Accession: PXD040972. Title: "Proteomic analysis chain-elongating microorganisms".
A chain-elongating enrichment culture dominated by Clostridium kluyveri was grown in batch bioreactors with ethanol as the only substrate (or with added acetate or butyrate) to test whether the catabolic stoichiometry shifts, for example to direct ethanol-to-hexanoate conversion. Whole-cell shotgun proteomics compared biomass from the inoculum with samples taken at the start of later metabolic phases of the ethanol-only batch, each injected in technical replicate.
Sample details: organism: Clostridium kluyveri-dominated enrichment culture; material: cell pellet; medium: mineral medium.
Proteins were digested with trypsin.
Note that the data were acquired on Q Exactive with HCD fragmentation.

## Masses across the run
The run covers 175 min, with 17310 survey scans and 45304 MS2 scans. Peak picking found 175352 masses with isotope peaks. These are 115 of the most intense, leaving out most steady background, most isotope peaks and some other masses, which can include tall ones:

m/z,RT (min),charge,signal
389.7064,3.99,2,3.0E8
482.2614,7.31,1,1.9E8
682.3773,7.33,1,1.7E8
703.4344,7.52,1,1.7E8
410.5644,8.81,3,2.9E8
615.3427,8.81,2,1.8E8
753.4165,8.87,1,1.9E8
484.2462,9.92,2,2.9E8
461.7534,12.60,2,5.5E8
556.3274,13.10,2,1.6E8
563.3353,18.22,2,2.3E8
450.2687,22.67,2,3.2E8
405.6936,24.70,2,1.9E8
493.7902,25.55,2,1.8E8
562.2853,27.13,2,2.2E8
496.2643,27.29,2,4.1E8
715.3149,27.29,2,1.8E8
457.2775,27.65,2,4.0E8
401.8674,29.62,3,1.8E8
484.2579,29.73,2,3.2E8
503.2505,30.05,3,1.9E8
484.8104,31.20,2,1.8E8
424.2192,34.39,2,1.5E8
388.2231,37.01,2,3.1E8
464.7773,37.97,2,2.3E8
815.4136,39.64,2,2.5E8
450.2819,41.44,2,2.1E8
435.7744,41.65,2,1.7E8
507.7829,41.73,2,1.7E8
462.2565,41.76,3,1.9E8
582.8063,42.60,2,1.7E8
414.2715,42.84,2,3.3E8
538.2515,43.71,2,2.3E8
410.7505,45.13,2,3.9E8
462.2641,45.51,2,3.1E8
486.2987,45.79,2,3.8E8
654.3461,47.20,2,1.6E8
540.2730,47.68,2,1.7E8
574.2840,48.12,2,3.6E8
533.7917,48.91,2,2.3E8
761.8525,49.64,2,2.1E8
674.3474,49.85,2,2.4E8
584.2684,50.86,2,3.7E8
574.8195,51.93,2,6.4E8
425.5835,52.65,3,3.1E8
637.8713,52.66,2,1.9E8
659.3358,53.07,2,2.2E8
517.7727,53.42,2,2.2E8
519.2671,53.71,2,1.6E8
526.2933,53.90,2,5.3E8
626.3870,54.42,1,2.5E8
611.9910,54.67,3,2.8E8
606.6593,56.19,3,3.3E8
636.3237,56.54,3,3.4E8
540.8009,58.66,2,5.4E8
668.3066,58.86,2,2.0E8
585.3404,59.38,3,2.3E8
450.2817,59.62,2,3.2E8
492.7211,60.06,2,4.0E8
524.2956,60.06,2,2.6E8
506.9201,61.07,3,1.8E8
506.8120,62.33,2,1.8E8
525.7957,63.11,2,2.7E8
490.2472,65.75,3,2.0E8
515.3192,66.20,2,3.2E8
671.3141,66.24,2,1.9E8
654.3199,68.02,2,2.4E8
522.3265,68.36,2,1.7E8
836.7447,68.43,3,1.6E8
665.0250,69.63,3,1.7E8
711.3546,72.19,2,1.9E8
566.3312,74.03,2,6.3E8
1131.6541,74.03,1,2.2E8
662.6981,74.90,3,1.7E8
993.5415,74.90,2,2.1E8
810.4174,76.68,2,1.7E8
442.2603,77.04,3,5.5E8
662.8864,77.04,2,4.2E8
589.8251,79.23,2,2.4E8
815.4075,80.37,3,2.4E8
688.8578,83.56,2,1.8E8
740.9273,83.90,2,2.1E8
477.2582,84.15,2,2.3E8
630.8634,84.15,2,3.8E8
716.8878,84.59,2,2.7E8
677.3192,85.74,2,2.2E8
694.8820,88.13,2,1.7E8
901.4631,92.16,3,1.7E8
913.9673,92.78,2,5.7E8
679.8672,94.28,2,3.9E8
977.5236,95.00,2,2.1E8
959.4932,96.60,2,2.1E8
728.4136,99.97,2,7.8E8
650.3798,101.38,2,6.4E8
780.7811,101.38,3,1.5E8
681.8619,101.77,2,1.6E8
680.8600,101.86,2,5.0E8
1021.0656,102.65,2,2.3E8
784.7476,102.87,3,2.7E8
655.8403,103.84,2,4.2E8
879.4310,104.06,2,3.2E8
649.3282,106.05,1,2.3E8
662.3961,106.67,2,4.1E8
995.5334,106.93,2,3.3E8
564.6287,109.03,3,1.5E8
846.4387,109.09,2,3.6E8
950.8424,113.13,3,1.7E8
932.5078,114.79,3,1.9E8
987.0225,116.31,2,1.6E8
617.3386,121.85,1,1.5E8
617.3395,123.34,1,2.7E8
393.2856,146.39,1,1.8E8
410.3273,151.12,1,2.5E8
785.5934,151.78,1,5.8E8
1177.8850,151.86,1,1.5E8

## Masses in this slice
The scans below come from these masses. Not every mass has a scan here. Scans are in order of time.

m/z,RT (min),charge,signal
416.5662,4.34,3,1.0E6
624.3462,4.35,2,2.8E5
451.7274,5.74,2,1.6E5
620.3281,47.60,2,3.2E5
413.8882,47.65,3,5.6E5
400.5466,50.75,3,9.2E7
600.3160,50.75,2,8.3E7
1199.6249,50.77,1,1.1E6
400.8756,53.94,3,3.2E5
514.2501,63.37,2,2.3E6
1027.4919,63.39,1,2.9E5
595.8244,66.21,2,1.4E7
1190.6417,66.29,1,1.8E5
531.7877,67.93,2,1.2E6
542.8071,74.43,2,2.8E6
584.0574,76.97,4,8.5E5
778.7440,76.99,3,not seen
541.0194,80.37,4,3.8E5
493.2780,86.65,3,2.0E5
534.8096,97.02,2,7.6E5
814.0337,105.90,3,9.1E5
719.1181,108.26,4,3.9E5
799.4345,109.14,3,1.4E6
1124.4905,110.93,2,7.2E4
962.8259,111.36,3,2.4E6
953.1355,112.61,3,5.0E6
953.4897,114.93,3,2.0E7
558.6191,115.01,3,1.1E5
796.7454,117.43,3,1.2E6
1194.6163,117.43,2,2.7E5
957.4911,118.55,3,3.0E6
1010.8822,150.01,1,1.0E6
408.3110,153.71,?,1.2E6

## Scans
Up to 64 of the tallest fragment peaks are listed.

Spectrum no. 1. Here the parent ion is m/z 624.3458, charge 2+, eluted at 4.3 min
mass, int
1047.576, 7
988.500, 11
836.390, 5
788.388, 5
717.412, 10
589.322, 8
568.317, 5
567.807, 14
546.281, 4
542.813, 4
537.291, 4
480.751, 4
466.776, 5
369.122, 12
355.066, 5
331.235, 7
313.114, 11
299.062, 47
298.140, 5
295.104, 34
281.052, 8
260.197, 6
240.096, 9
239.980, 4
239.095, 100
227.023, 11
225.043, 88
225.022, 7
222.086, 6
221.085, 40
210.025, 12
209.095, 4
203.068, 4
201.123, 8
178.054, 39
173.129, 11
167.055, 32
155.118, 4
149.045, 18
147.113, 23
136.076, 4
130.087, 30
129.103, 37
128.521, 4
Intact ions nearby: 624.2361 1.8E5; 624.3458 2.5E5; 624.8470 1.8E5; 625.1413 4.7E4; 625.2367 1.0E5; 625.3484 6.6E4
Assignment: LSDSKKEEAIK (99%)
Marked peaks: 129.10 = y_1-H2O, 130.09 = y_1-NH3, 147.11 = y_1, 173.13 = a_2, 201.12 = b_2, 260.20 = y_2, 298.14 = b_3-H2O, 331.24 = y_3, 466.78 = y_8++, 567.81 = y_10++, 589.32 = y_5, 717.41 = y_6, 988.50 = b_9, 1047.58 = y_9

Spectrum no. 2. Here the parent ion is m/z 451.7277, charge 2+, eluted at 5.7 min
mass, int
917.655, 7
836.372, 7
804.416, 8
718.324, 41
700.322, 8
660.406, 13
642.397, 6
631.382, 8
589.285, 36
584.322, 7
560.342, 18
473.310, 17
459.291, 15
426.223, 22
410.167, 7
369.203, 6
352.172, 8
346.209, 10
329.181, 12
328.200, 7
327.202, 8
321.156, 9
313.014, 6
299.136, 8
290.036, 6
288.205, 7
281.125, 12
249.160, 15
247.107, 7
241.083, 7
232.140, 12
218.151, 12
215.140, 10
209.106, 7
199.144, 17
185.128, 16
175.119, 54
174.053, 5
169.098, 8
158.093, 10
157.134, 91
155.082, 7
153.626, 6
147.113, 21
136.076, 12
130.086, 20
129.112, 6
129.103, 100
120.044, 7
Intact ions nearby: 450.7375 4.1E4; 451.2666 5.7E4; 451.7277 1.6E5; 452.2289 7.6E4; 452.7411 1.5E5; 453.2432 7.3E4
Assignment: AIEYGHGR (99%)
Marked peaks: 136.08 = Imm-Y, 157.13 = a_2, 158.09 = y_1-NH3, 175.12 = y_1, 185.13 = b_2, 232.14 = y_2, 352.17 = y_3-NH3, 369.20 = y_3, 426.22 = y_4, 589.29 = y_5, 700.32 = y_6-H2O, 718.32 = y_6

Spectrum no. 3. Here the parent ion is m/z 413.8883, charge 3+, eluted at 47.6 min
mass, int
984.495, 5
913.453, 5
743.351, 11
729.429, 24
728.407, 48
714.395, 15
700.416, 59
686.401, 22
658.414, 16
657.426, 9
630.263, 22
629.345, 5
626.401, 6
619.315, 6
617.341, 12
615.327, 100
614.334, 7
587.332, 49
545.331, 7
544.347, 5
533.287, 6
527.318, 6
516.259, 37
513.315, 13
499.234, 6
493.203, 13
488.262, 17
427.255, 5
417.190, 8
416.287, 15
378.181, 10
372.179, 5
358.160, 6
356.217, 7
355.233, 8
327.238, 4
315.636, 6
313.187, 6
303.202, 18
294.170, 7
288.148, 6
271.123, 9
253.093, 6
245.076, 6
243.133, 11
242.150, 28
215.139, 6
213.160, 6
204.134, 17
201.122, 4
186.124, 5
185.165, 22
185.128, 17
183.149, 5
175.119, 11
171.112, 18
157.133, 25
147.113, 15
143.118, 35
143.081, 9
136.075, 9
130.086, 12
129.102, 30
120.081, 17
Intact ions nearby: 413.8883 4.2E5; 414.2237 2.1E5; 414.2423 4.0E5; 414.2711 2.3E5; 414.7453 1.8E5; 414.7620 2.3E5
Assignment: AALAGLIHDC[Carbamidomethyl]AK (90%)
Marked peaks: 129.10 = y_1-H2O, 130.09 = y_1-NH3, 143.08 = b_2, 147.11 = y_1, 201.12 = y_2-NH3, 315.64 = y_5++, 372.18 = y_6++, 378.18 = y_3, 493.20 = y_4, 630.26 = y_5, 729.43 = b_8-H2O, 743.35 = y_6, 913.45 = y_8, 984.50 = y_9

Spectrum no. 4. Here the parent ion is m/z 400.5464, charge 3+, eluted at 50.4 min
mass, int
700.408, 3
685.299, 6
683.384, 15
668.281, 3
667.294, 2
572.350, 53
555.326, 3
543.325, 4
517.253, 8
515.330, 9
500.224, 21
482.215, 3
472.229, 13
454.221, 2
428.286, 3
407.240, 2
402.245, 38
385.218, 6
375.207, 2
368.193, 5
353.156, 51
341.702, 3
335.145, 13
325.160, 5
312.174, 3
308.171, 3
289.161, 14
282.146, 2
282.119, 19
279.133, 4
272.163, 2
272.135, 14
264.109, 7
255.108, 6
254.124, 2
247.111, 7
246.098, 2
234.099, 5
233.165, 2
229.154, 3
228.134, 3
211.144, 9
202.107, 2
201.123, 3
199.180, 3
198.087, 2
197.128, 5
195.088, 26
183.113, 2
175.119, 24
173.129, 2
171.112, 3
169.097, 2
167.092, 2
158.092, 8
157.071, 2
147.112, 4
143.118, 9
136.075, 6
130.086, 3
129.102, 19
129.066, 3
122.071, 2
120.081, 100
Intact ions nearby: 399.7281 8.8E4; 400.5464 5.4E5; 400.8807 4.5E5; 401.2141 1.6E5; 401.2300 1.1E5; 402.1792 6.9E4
Assignment: HGSAFQGLLNR (99%)
Marked peaks: 120.08 = Imm-F, 143.12 = internal GL-CO, 158.09 = y_1-NH3, 167.09 = a_2, 171.11 = internal GL, 175.12 = y_1, 195.09 = b_2, 228.13 = internal LN, 254.12 = a_3, 264.11 = b_3-H2O, 272.14 = y_2-NH3, 282.12 = b_3, 289.16 = y_2, 325.16 = a_4, 335.15 = b_4-H2O, 353.16 = b_4, 385.22 = y_3-NH3, 402.25 = y_3, 472.23 = a_5, 482.22 = b_5-H2O, 500.22 = b_5, 515.33 = y_4, 555.33 = y_5-NH3, 572.35 = y_5, 667.29 = b_7-H2O, 668.28 = b_7-NH3, 683.38 = y_6-NH3, 685.30 = b_7, 700.41 = y_6

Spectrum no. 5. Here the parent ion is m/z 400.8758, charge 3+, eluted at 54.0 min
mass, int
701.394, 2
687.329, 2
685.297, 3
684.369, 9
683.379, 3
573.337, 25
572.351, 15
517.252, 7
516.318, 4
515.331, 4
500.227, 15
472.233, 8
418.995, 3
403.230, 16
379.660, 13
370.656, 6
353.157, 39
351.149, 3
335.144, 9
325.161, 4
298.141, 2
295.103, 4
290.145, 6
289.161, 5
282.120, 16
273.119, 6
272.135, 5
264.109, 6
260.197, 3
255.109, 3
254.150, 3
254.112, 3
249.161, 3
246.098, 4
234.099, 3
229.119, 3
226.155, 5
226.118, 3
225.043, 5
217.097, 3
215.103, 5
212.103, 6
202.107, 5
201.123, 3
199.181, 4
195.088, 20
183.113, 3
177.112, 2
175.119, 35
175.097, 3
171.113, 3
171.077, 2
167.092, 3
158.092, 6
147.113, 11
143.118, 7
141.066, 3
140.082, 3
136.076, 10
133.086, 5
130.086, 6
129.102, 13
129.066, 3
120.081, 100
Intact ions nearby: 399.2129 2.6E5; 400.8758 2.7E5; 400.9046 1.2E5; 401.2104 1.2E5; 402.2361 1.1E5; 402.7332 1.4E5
Against scan 4, the neutral mass is about 0.99 Da heavier. Recurring here: that scan's b_2, b_3, b_4, b_5 and y_1. Shifted by that mass: that scan's y_2 to 290.15, y_3 to 403.23, y_4 to 516.32, y_5 to 573.34, y_6 to 701.39.
Assignment: HGSAFQGLLN[Deamidated]R (99%)
Marked peaks: 120.08 = Imm-F, 143.12 = internal GL-CO, 158.09 = y_1-NH3, 167.09 = a_2, 171.11 = internal GL, 175.12 = y_1, 195.09 = b_2, 201.12 = internal LN[Deamidated]-CO, 229.12 = internal LN[Deamidated], 264.11 = b_3-H2O, 272.14 = y_2-H2O, 273.12 = y_2-NH3, 282.12 = b_3, 290.15 = y_2, 325.16 = a_4, 335.14 = b_4-H2O, 353.16 = b_4, 403.23 = y_3, 472.23 = a_5, 500.23 = b_5, 516.32 = y_4, 573.34 = y_5, 684.37 = y_6-NH3, 701.39 = y_6

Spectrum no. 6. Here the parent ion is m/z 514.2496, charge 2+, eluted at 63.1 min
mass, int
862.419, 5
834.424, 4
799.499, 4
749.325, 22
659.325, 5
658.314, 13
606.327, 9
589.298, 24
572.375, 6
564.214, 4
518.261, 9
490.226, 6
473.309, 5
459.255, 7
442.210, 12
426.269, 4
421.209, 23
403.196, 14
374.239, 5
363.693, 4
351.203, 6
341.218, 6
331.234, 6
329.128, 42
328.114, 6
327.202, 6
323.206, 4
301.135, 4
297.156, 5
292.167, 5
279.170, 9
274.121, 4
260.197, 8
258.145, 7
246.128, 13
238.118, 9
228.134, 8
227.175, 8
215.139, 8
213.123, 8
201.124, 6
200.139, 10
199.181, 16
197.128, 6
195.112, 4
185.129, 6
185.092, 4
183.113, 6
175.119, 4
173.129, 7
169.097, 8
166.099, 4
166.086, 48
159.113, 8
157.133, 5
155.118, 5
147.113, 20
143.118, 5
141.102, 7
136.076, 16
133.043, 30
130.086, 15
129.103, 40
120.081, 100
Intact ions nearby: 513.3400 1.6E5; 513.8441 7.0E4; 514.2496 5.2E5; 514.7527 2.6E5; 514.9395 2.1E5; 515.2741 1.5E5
Assignment: KYEPAC[Carbamidomethyl]IF (99%)
Marked peaks: 120.08 = Imm-F, 133.04 = Imm-C(cam), 136.08 = Imm-Y, 166.09 = y_1, 279.17 = y_2, 292.17 = b_2, 329.13 = internal PAC[Carbamidomethyl], 403.20 = b_3-H2O, 421.21 = b_3, 442.21 = internal PAC[Carbamidomethyl]I, 518.26 = b_4, 589.30 = b_5, 749.33 = b_6, 862.42 = b_7

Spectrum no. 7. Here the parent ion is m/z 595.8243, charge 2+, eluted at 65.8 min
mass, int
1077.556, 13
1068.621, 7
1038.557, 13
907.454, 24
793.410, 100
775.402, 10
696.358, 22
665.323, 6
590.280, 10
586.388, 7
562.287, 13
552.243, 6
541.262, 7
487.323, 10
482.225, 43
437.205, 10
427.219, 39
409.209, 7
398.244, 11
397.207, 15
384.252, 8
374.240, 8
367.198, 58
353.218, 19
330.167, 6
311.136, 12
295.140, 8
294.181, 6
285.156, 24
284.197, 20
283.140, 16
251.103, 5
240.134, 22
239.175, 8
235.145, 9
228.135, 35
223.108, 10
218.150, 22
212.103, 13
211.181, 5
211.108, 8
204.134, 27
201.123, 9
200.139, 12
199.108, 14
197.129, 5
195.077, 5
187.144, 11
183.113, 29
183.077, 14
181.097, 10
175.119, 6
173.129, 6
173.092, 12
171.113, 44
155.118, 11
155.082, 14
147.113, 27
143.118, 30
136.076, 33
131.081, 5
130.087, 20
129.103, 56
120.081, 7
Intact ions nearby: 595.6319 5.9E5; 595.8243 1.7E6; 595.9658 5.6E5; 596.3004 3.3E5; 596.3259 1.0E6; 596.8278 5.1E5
Assignment: LGLNPTIDYGK (99%)
Marked peaks: 129.10 = y_1-H2O, 130.09 = y_1-NH3, 136.08 = Imm-Y, 143.12 = a_2, 147.11 = y_1, 171.11 = b_2, 181.10 = internal PT-H2O, 199.11 = internal PT, 200.14 = internal LN-CO, 204.13 = y_2, 212.10 = internal NP, 228.14 = internal LN, 284.20 = b_3, 285.16 = internal GLN, 330.17 = internal TID, 367.20 = y_3, 397.21 = y_7++, 398.24 = b_4, 427.22 = internal PTID, 482.23 = y_4, 590.28 = internal PTIDY, 696.36 = y_6, 775.40 = y_7-H2O, 793.41 = y_7, 907.45 = y_8, 1077.56 = y_10

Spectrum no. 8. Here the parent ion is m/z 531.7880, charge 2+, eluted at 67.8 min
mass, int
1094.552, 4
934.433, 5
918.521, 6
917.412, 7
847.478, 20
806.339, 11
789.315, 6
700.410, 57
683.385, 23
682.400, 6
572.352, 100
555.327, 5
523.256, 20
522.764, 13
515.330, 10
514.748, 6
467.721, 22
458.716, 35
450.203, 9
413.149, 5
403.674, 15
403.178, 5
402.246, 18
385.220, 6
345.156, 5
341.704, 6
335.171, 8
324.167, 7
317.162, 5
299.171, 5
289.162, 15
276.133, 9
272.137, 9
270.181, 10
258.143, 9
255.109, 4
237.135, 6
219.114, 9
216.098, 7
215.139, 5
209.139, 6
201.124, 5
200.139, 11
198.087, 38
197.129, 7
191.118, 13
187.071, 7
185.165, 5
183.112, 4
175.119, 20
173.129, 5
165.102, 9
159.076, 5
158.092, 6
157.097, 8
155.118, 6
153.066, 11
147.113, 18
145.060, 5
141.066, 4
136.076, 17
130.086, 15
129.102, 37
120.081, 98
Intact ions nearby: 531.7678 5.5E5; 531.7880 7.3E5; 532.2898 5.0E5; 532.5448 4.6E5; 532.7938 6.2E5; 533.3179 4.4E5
Against scan 4, this peptide measures about 137.06 Da lighter. The peaks in common include that scan's y_1, y_2, y_3, y_4, y_5 and y_6. Shifted by that mass: that scan's b_3 to 145.06 (b_2 here), b_4 to 216.10 (b_3 here).
Assignment: GSAFQGLLNR (99%)
Marked peaks: 120.08 = Imm-F, 141.07 = internal SA-H2O, 145.06 = b_2, 158.09 = y_1-NH3, 159.08 = internal SA, 175.12 = y_1, 191.12 = internal AF-CO, 198.09 = b_3-H2O, 216.10 = b_3, 219.11 = internal AF, 272.14 = y_2-NH3, 276.13 = internal FQ, 289.16 = y_2, 299.17 = internal QGL, 345.16 = b_4-H2O, 385.22 = y_3-NH3, 402.25 = y_3, 515.33 = y_4, 555.33 = y_5-NH3, 572.35 = y_5, 683.39 = y_6-NH3, 700.41 = y_6, 847.48 = y_7, 918.52 = y_8

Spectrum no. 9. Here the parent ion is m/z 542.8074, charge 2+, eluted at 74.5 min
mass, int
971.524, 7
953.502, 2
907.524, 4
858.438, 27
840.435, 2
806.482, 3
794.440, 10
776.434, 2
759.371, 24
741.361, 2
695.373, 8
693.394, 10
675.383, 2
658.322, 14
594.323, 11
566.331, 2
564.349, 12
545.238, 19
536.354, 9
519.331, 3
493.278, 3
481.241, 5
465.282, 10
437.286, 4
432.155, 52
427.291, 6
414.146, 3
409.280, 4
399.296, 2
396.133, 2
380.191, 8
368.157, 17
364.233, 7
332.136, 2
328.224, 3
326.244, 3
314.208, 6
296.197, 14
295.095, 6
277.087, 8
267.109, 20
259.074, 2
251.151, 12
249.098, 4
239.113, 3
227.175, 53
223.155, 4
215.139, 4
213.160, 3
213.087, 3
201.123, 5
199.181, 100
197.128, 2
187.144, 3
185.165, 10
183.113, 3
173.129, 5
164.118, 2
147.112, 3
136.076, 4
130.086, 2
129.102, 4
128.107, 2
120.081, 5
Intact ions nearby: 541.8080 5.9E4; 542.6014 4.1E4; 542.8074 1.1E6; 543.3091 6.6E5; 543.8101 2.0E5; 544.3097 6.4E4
Assignment: ILVTLLHEM[Oxidation] (99%)
Marked peaks: 173.13 = internal VT-CO, 183.11 = internal VT-H2O, 185.17 = internal LV-CO, 187.14 = internal TL-CO, 197.13 = internal TL-H2O, 199.18 = a_2, 201.12 = internal VT, 213.16 = internal LV, 215.14 = internal TL, 223.16 = internal LH-CO, 227.18 = b_2, 239.11 = internal HE-CO, 249.10 = internal HE-H2O, 251.15 = internal LH, 267.11 = internal HE, 277.09 = y_2-H2O, 295.10 = y_2, 296.20 = internal LVT-H2O, 314.21 = internal LVT, 326.24 = b_3, 328.22 = internal TLL, 364.23 = internal LLH, 368.16 = y_3-CH4SO, 380.19 = y_6++, 399.30 = a_4, 409.28 = b_4-H2O, 414.15 = y_3-H2O, 427.29 = b_4, 432.16 = y_3, 465.28 = internal TLLH, 481.24 = y_4-CH4SO, 493.28 = internal LLHE, 545.24 = y_4, 594.32 = y_5-CH4SO, 658.32 = y_5, 695.37 = y_6-CH4SO, 741.36 = y_6-H2O, 759.37 = y_6, 794.44 = y_7-CH4SO, 840.44 = y_7-H2O, 858.44 = y_7, 907.52 = y_8-CH4SO, 971.52 = y_8

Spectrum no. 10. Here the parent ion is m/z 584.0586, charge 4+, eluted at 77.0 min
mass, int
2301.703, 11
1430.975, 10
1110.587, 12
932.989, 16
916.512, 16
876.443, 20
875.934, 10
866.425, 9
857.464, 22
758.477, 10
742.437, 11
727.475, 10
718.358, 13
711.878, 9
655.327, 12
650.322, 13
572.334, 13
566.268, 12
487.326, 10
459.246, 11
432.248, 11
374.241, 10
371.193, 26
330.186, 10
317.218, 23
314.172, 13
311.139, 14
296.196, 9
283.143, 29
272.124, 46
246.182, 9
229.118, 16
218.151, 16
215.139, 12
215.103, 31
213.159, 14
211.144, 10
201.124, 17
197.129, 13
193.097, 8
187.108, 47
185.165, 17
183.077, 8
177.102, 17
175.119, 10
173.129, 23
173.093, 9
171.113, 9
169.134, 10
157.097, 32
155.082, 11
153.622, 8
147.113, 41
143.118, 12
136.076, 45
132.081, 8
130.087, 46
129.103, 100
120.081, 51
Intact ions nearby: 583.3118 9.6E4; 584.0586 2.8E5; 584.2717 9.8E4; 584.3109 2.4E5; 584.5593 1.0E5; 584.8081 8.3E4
Assignment: VGVDVITVDTSHGHSQGVLDAVK (90%)
Marked peaks: 129.10 = a_2, 130.09 = y_1-NH3, 147.11 = y_1, 157.10 = b_2, 246.18 = y_2, 272.12 = internal GVD, 314.17 = internal VDV, 317.22 = y_3, 371.19 = b_4, 432.25 = y_4, 718.36 = y_14++, 875.93 = y_17++, 876.44 = y_17++ isotope, 916.51 = y_9, 1110.59 = y_11

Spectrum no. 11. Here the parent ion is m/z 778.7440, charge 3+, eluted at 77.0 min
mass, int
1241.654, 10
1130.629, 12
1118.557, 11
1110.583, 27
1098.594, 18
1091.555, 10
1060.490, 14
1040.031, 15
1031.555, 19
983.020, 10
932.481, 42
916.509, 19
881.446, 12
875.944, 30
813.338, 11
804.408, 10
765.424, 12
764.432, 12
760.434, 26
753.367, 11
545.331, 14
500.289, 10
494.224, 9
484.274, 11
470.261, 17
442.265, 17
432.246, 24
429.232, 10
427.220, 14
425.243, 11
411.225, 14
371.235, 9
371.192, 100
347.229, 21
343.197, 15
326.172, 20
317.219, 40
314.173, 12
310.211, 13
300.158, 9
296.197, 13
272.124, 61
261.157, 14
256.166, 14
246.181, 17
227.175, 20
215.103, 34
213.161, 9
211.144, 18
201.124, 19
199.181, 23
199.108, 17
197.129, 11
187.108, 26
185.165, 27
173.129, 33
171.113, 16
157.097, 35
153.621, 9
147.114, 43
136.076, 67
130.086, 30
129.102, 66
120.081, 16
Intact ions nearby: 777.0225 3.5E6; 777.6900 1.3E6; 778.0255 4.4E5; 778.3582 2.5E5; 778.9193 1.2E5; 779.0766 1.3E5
Assignment: VGVDVITVDTSHGHSQGVLDAVK at M+1 (99%)
Marked peaks: 129.10 = a_2, 130.09 = y_1-NH3, 147.11 = y_1, 157.10 = b_2, 246.18 = y_2, 256.17 = b_3, 272.12 = internal GVD, 300.16 = internal LDA, 314.17 = internal VDV, 317.22 = y_3, 343.20 = a_4, 371.19 = b_4, 429.23 = internal DVIT, 432.25 = y_4, 442.27 = a_5, 470.26 = b_5, 545.33 = y_5, 875.94 = y_17++, 916.51 = y_9, 932.48 = y_18++, 1110.58 = y_11

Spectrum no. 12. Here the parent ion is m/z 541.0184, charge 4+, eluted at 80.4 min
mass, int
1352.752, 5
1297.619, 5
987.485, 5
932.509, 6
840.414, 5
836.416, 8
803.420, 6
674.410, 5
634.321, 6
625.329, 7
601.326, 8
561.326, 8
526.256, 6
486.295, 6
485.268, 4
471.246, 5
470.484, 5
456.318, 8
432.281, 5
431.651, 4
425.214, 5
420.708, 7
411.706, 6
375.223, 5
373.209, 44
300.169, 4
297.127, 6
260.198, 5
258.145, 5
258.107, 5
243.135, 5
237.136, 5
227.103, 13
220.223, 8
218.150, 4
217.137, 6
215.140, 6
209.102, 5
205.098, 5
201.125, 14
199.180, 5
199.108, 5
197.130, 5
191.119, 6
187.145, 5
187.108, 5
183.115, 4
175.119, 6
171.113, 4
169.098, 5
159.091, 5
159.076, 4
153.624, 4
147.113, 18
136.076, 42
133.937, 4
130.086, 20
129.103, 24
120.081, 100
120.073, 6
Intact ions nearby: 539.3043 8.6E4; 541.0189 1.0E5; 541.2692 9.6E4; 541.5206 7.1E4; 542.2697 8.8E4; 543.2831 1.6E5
Assignment: RHMTVNTFEEITTDIPEK (99%)
Marked peaks: 120.08 = Imm-F, 129.10 = y_1-H2O, 130.09 = y_1-NH3, 147.11 = y_1, 183.12 = internal TV-H2O, 187.11 = y_3++, 187.15 = internal IT-CO, 197.13 = internal IT-H2O, 199.11 = internal PE-CO, 201.13 = internal TV, 215.14 = internal IT, 227.10 = internal PE, 243.14 = internal EI, 258.15 = y_2-H2O, 373.21 = y_3, 411.71 = b_7-H2O++, 420.71 = b_7++, 425.21 = b_3, 486.30 = y_4, 526.26 = b_4, 601.33 = y_5, 625.33 = b_5, 803.42 = y_7, 840.41 = b_7, 987.49 = b_8

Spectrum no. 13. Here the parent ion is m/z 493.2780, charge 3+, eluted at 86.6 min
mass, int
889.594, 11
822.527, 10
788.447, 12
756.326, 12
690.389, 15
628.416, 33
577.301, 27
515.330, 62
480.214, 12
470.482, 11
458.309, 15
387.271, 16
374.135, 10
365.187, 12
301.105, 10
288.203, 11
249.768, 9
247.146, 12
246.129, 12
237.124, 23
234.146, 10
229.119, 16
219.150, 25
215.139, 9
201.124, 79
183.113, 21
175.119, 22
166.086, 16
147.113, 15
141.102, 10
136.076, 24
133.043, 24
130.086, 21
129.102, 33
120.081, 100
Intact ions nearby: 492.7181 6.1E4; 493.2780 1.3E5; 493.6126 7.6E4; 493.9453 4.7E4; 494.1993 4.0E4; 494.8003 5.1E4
Assignment: KYDAVIC[Carbamidomethyl]LGAVIR (99%)
Marked peaks: 133.04 = Imm-C(cam), 136.08 = Imm-Y, 175.12 = y_1, 288.20 = y_2, 387.27 = y_3, 458.31 = y_4, 515.33 = y_5, 577.30 = b_5, 628.42 = y_6, 690.39 = b_6, 788.45 = y_7

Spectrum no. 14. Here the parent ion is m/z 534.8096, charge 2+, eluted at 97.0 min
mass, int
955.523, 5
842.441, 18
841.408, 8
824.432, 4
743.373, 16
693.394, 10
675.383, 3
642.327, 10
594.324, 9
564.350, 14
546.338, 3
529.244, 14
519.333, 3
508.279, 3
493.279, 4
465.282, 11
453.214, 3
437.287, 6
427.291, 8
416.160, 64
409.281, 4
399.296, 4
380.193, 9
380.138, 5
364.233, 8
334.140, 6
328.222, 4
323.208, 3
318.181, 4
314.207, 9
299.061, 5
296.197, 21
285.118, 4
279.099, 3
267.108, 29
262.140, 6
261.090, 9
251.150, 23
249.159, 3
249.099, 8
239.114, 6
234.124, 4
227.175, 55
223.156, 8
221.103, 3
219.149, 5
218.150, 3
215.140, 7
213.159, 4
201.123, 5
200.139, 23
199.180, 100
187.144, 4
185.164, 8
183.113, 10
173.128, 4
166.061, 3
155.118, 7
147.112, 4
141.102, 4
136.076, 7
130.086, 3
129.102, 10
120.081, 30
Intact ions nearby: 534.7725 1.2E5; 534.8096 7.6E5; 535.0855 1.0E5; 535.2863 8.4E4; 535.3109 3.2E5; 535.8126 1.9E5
Relative to scan 9, the neutral mass is about 16.00 Da lighter. Shared peaks include that scan's b_2 and b_4. Moved by the same mass: that scan's y_2 to 279.10, y_3 to 416.16, y_4 to 529.24, y_5 to 642.33, y_6 to 743.37.
Assignment: ILVTLLHEM (99%)
Marked peaks: 173.13 = internal VT-CO, 183.11 = internal VT-H2O, 185.16 = internal LV-CO, 187.14 = internal TL-CO, 199.18 = a_2, 201.12 = internal VT, 213.16 = internal LV, 215.14 = internal TL, 223.16 = internal LH-CO, 227.18 = b_2, 239.11 = internal HE-CO, 249.10 = internal HE-H2O, 251.15 = internal LH, 261.09 = y_2-H2O, 267.11 = internal HE, 279.10 = y_2, 296.20 = internal LVT-H2O, 314.21 = internal LVT, 328.22 = internal TLL, 364.23 = internal LLH, 380.19 = internal LHE, 399.30 = a_4, 409.28 = b_4-H2O, 416.16 = y_3, 427.29 = b_4, 465.28 = internal TLLH, 493.28 = internal LLHE, 529.24 = y_4, 642.33 = y_5, 743.37 = y_6, 824.43 = y_7-H2O, 842.44 = y_7, 955.52 = y_8

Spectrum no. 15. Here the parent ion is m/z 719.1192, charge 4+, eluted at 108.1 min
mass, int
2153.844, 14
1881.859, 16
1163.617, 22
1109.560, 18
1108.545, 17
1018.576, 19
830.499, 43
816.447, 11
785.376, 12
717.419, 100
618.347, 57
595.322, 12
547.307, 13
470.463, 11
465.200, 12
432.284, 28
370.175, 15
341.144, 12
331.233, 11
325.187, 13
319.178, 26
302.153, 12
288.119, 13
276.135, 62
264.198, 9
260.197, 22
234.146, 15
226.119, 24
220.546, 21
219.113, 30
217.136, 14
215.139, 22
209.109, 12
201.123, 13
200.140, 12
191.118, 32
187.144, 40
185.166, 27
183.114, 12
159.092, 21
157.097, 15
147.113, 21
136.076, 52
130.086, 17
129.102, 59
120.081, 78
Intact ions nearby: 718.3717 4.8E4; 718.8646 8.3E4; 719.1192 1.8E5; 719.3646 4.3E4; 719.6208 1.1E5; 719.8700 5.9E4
Assignment: AFGAPSGQAFGIM[Oxidation]HAAPAGVGMIVADTALK at M+1 (85%); alternatively AFGAPSGQAFGIMHAAPAGVGM[Oxidation]IVADTALK at M+1 (5%)
Marked peaks for the first candidate: 120.08 = Imm-F, 129.10 = y_1-H2O, 130.09 = y_1-NH3, 147.11 = y_1, 157.10 = internal GV, 191.12 = a_2, 219.11 = b_2, 226.12 = internal GAP, 260.20 = y_2, 276.14 = b_3, 288.12 = internal ADT, 302.15 = internal GMI, 325.19 = internal PAGV, 331.23 = y_3, 370.18 = internal PSGQ, 432.28 = y_4, 547.31 = y_5, 618.35 = y_6, 717.42 = y_7, 830.50 = y_8, 1018.58 = y_10

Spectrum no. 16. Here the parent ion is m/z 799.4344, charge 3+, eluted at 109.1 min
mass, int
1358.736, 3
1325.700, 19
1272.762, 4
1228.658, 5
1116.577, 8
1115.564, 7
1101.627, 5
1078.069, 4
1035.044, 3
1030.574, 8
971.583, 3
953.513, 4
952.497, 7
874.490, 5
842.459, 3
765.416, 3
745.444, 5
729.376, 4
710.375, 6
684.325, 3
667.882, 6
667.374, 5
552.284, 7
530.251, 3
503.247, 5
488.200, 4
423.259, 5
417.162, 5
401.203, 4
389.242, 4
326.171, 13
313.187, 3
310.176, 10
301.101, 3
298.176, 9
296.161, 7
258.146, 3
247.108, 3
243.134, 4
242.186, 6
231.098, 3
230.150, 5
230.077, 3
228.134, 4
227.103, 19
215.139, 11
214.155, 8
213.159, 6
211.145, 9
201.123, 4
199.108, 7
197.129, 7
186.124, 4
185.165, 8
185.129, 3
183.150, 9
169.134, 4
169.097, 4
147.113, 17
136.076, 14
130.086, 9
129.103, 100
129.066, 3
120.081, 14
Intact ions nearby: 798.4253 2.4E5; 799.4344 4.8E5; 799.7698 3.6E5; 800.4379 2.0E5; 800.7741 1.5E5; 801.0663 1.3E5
Assignment: ALEEPVRQIAAN[Deamidated]AGVEGSVIIEK at M+2 (80%); alternatively ALEEPVRQ[Deamidated]IAANAGVEGSVIIEK at M+2 (5%)
Marked peaks for the first candidate: 129.10 = y_1-H2O, 130.09 = y_1-NH3, 147.11 = y_1, 185.13 = b_2, 258.15 = y_2-H2O, 296.16 = b_3-H2O, 389.24 = y_3, 745.44 = y_7, 874.49 = y_8, 1030.57 = y_10, 1101.63 = y_11, 1358.74 = y_14

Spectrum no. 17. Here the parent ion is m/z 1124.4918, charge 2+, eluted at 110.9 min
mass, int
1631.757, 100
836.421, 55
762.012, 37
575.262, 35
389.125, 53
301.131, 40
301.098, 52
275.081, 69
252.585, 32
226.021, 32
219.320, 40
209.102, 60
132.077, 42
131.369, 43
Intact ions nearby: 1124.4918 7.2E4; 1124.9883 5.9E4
Assignment: NC[Carbamidomethyl]NIDPEVYSGFAFGMGVDR (30%)
Marked peaks: 275.08 = b_2, 389.13 = b_3, 1631.76 = y_15

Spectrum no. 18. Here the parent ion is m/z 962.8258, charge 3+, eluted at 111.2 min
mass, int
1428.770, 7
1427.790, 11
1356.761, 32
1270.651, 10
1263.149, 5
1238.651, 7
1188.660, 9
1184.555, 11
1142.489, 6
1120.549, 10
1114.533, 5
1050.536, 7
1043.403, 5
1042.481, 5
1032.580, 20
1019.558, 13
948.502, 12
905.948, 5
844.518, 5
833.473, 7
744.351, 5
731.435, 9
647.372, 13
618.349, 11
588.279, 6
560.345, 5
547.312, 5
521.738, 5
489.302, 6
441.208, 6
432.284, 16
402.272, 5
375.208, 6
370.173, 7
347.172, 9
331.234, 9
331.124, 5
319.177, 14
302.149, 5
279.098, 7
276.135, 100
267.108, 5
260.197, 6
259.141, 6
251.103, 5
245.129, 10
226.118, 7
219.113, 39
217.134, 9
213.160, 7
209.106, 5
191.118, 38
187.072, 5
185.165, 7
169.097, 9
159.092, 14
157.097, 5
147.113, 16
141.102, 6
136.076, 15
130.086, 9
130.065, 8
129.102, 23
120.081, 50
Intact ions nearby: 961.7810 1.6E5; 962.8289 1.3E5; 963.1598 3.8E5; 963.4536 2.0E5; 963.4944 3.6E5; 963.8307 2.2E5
Assignment: unidentified

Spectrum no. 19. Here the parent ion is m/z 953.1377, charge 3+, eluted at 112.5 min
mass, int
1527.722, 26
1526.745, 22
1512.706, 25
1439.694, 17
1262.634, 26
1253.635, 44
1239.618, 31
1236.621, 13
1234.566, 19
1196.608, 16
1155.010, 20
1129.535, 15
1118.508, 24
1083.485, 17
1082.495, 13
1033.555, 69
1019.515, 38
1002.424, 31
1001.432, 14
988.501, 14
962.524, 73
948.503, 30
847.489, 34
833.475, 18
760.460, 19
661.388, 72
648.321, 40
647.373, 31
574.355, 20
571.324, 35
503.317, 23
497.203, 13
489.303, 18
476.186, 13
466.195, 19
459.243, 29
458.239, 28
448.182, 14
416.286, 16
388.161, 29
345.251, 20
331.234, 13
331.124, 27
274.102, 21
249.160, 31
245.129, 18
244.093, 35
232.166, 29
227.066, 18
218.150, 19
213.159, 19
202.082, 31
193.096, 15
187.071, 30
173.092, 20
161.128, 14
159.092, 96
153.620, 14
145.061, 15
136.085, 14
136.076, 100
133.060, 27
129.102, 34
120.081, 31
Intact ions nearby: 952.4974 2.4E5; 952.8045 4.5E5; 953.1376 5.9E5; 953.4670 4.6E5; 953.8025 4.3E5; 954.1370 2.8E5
Assignment: not identified

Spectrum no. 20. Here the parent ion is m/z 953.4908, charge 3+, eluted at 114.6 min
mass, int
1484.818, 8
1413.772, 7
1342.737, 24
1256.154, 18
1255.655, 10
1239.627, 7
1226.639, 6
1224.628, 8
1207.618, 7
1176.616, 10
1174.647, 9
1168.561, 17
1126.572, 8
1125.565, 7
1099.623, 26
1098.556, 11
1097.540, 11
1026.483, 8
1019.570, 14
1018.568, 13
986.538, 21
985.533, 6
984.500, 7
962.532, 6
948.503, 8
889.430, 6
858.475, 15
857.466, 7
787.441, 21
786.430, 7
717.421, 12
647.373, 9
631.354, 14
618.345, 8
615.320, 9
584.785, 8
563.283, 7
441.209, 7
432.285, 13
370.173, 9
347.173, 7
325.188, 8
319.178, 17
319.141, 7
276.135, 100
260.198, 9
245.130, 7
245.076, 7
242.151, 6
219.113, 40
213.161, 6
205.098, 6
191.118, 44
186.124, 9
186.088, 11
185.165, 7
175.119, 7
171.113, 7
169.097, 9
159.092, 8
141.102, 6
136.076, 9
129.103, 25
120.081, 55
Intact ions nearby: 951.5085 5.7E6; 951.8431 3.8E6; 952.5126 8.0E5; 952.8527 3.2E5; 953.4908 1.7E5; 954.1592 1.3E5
Assignment: AFGAPSGQAFGIMHAAPAGVGMIVADTALK at M+2 (85%); alternatively AFGAPSGQ[Deamidated]AFGIMHAAPAGVGMIVADTALK at M+1 (5%)
Marked peaks for the first candidate: 120.08 = Imm-F, 129.10 = y_1-H2O, 141.10 = internal AP-CO, 169.10 = internal AP, 171.11 = internal GI, 185.17 = internal IV-CO, 186.09 = internal GQ, 191.12 = a_2, 205.10 = internal FG, 213.16 = internal IV, 219.11 = b_2, 260.20 = y_2, 276.14 = b_3, 319.18 = a_4, 325.19 = internal PAGV, 347.17 = b_4, 370.17 = internal PSGQ, 432.29 = y_4, 441.21 = internal PSGQA, 618.35 = y_6, 717.42 = y_7, 1018.57 = y_10, 1019.57 = y_10 isotope, 1099.62 = y_11-H2O, 1126.57 = y_23-NH3++, 1174.65 = y_12, 1255.66 = y_26++, 1256.15 = y_26++ isotope, 1342.74 = y_14, 1413.77 = y_15, 1484.82 = y_16

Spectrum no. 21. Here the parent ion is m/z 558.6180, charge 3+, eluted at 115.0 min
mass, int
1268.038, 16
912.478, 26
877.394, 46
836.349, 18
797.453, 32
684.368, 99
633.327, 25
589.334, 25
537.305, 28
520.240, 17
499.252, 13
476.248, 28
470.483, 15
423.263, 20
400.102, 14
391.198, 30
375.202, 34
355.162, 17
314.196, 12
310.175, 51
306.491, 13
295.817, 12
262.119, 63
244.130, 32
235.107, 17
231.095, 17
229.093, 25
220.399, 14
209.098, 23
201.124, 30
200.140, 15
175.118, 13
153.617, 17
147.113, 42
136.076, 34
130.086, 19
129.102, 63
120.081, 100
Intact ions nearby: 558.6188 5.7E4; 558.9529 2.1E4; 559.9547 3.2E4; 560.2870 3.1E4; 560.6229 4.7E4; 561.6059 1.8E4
Assignment: KDFELEDIFNLYK (99%)
Marked peaks: 120.08 = Imm-F, 129.10 = y_1-H2O, 130.09 = y_1-NH3, 136.08 = Imm-Y, 147.11 = y_1, 244.13 = b_2, 262.12 = internal FN, 310.18 = y_2, 375.20 = internal IFN, 391.20 = b_3, 423.26 = y_3, 520.24 = b_4, 537.31 = y_4, 633.33 = b_5, 684.37 = y_5, 797.45 = y_6, 877.39 = b_7, 912.48 = y_7

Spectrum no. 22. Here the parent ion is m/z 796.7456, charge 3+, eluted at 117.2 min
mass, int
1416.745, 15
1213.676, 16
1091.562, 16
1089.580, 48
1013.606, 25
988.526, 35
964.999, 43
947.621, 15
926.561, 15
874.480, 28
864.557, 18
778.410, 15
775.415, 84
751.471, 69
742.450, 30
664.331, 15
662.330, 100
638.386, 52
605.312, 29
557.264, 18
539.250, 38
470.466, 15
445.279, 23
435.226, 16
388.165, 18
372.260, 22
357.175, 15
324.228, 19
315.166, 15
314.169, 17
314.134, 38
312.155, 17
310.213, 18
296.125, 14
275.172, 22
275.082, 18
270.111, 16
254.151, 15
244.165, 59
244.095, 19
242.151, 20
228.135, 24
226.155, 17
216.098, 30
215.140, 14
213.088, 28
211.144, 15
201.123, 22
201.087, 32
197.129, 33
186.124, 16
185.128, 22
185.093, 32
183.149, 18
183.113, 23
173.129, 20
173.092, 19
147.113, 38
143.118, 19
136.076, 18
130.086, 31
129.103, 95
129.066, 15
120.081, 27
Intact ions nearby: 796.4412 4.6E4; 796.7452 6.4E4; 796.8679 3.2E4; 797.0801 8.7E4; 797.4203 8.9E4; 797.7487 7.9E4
Assignment: EALNEIGIAGMTVTNVLGC[Carbamidomethyl]GIQK (99%)
Marked peaks: 129.10 = y_1-H2O, 130.09 = y_1-NH3, 147.11 = y_1, 173.09 = a_2, 201.09 = b_2, 242.15 = internal GIA, 275.08 = internal GC[Carbamidomethyl]G, 275.17 = y_2, 314.17 = b_3, 315.17 = internal VTN, 357.18 = internal LNE, 388.17 = internal LGC[Carbamidomethyl]G, 445.28 = y_4, 539.25 = b_5-H2O, 557.26 = b_5, 605.31 = y_5, 662.33 = y_6, 775.42 = y_7, 874.48 = y_8, 988.53 = y_9, 1089.58 = y_10

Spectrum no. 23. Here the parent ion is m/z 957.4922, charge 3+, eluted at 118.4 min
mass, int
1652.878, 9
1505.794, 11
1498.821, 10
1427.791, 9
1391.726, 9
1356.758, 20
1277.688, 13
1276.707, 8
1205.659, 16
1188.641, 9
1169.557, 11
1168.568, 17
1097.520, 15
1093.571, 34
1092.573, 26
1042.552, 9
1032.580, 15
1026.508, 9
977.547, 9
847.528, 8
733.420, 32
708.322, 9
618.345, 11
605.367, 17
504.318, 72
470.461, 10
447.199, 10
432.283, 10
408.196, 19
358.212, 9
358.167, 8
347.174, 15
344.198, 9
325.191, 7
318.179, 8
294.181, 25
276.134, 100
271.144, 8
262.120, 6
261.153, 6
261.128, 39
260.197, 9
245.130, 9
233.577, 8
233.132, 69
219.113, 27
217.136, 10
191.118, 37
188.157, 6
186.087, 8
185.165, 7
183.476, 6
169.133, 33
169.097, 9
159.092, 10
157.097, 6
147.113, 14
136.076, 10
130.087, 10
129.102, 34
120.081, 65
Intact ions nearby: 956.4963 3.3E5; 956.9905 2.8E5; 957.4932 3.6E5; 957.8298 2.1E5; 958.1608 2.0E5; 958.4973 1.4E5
Assignment: not identified

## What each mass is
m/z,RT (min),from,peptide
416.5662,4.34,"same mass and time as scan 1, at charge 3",LSDSKKEEAIK
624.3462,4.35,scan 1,LSDSKKEEAIK
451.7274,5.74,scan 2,AIEYGHGR
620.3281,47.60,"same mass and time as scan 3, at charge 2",AALAGLIHDC[Carbamidomethyl]AK
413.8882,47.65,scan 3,AALAGLIHDC[Carbamidomethyl]AK
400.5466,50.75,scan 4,HGSAFQGLLNR
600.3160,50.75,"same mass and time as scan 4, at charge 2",HGSAFQGLLNR
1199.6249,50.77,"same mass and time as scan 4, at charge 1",HGSAFQGLLNR
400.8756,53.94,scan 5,HGSAFQGLLN[Deamidated]R
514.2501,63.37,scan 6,KYEPAC[Carbamidomethyl]IF
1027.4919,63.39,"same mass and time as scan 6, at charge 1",KYEPAC[Carbamidomethyl]IF
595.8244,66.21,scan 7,LGLNPTIDYGK
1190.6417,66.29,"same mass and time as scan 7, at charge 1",LGLNPTIDYGK
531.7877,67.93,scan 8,GSAFQGLLNR
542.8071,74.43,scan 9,ILVTLLHEM[Oxidation]
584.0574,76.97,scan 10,VGVDVITVDTSHGHSQGVLDAVK
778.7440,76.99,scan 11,VGVDVITVDTSHGHSQGVLDAVK at M+1
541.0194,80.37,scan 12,RHMTVNTFEEITTDIPEK
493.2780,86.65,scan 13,KYDAVIC[Carbamidomethyl]LGAVIR
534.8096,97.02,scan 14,ILVTLLHEM
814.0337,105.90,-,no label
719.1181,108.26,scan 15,AFGAPSGQAFGIM[Oxidation]HAAPAGVGMIVADTALK at M+1 (site uncertain)
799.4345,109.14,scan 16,ALEEPVRQIAAN[Deamidated]AGVEGSVIIEK at M+2 (uncertain)
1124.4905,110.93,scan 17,NC[Carbamidomethyl]NIDPEVYSGFAFGMGVDR (only a guess)
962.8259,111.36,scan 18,no label
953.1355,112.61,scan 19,no label
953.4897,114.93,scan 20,AFGAPSGQAFGIMHAAPAGVGMIVADTALK at M+2
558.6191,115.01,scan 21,KDFELEDIFNLYK
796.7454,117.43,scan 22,EALNEIGIAGMTVTNVLGC[Carbamidomethyl]GIQK
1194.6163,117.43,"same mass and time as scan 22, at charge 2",EALNEIGIAGMTVTNVLGC[Carbamidomethyl]GIQK
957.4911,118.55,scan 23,no label
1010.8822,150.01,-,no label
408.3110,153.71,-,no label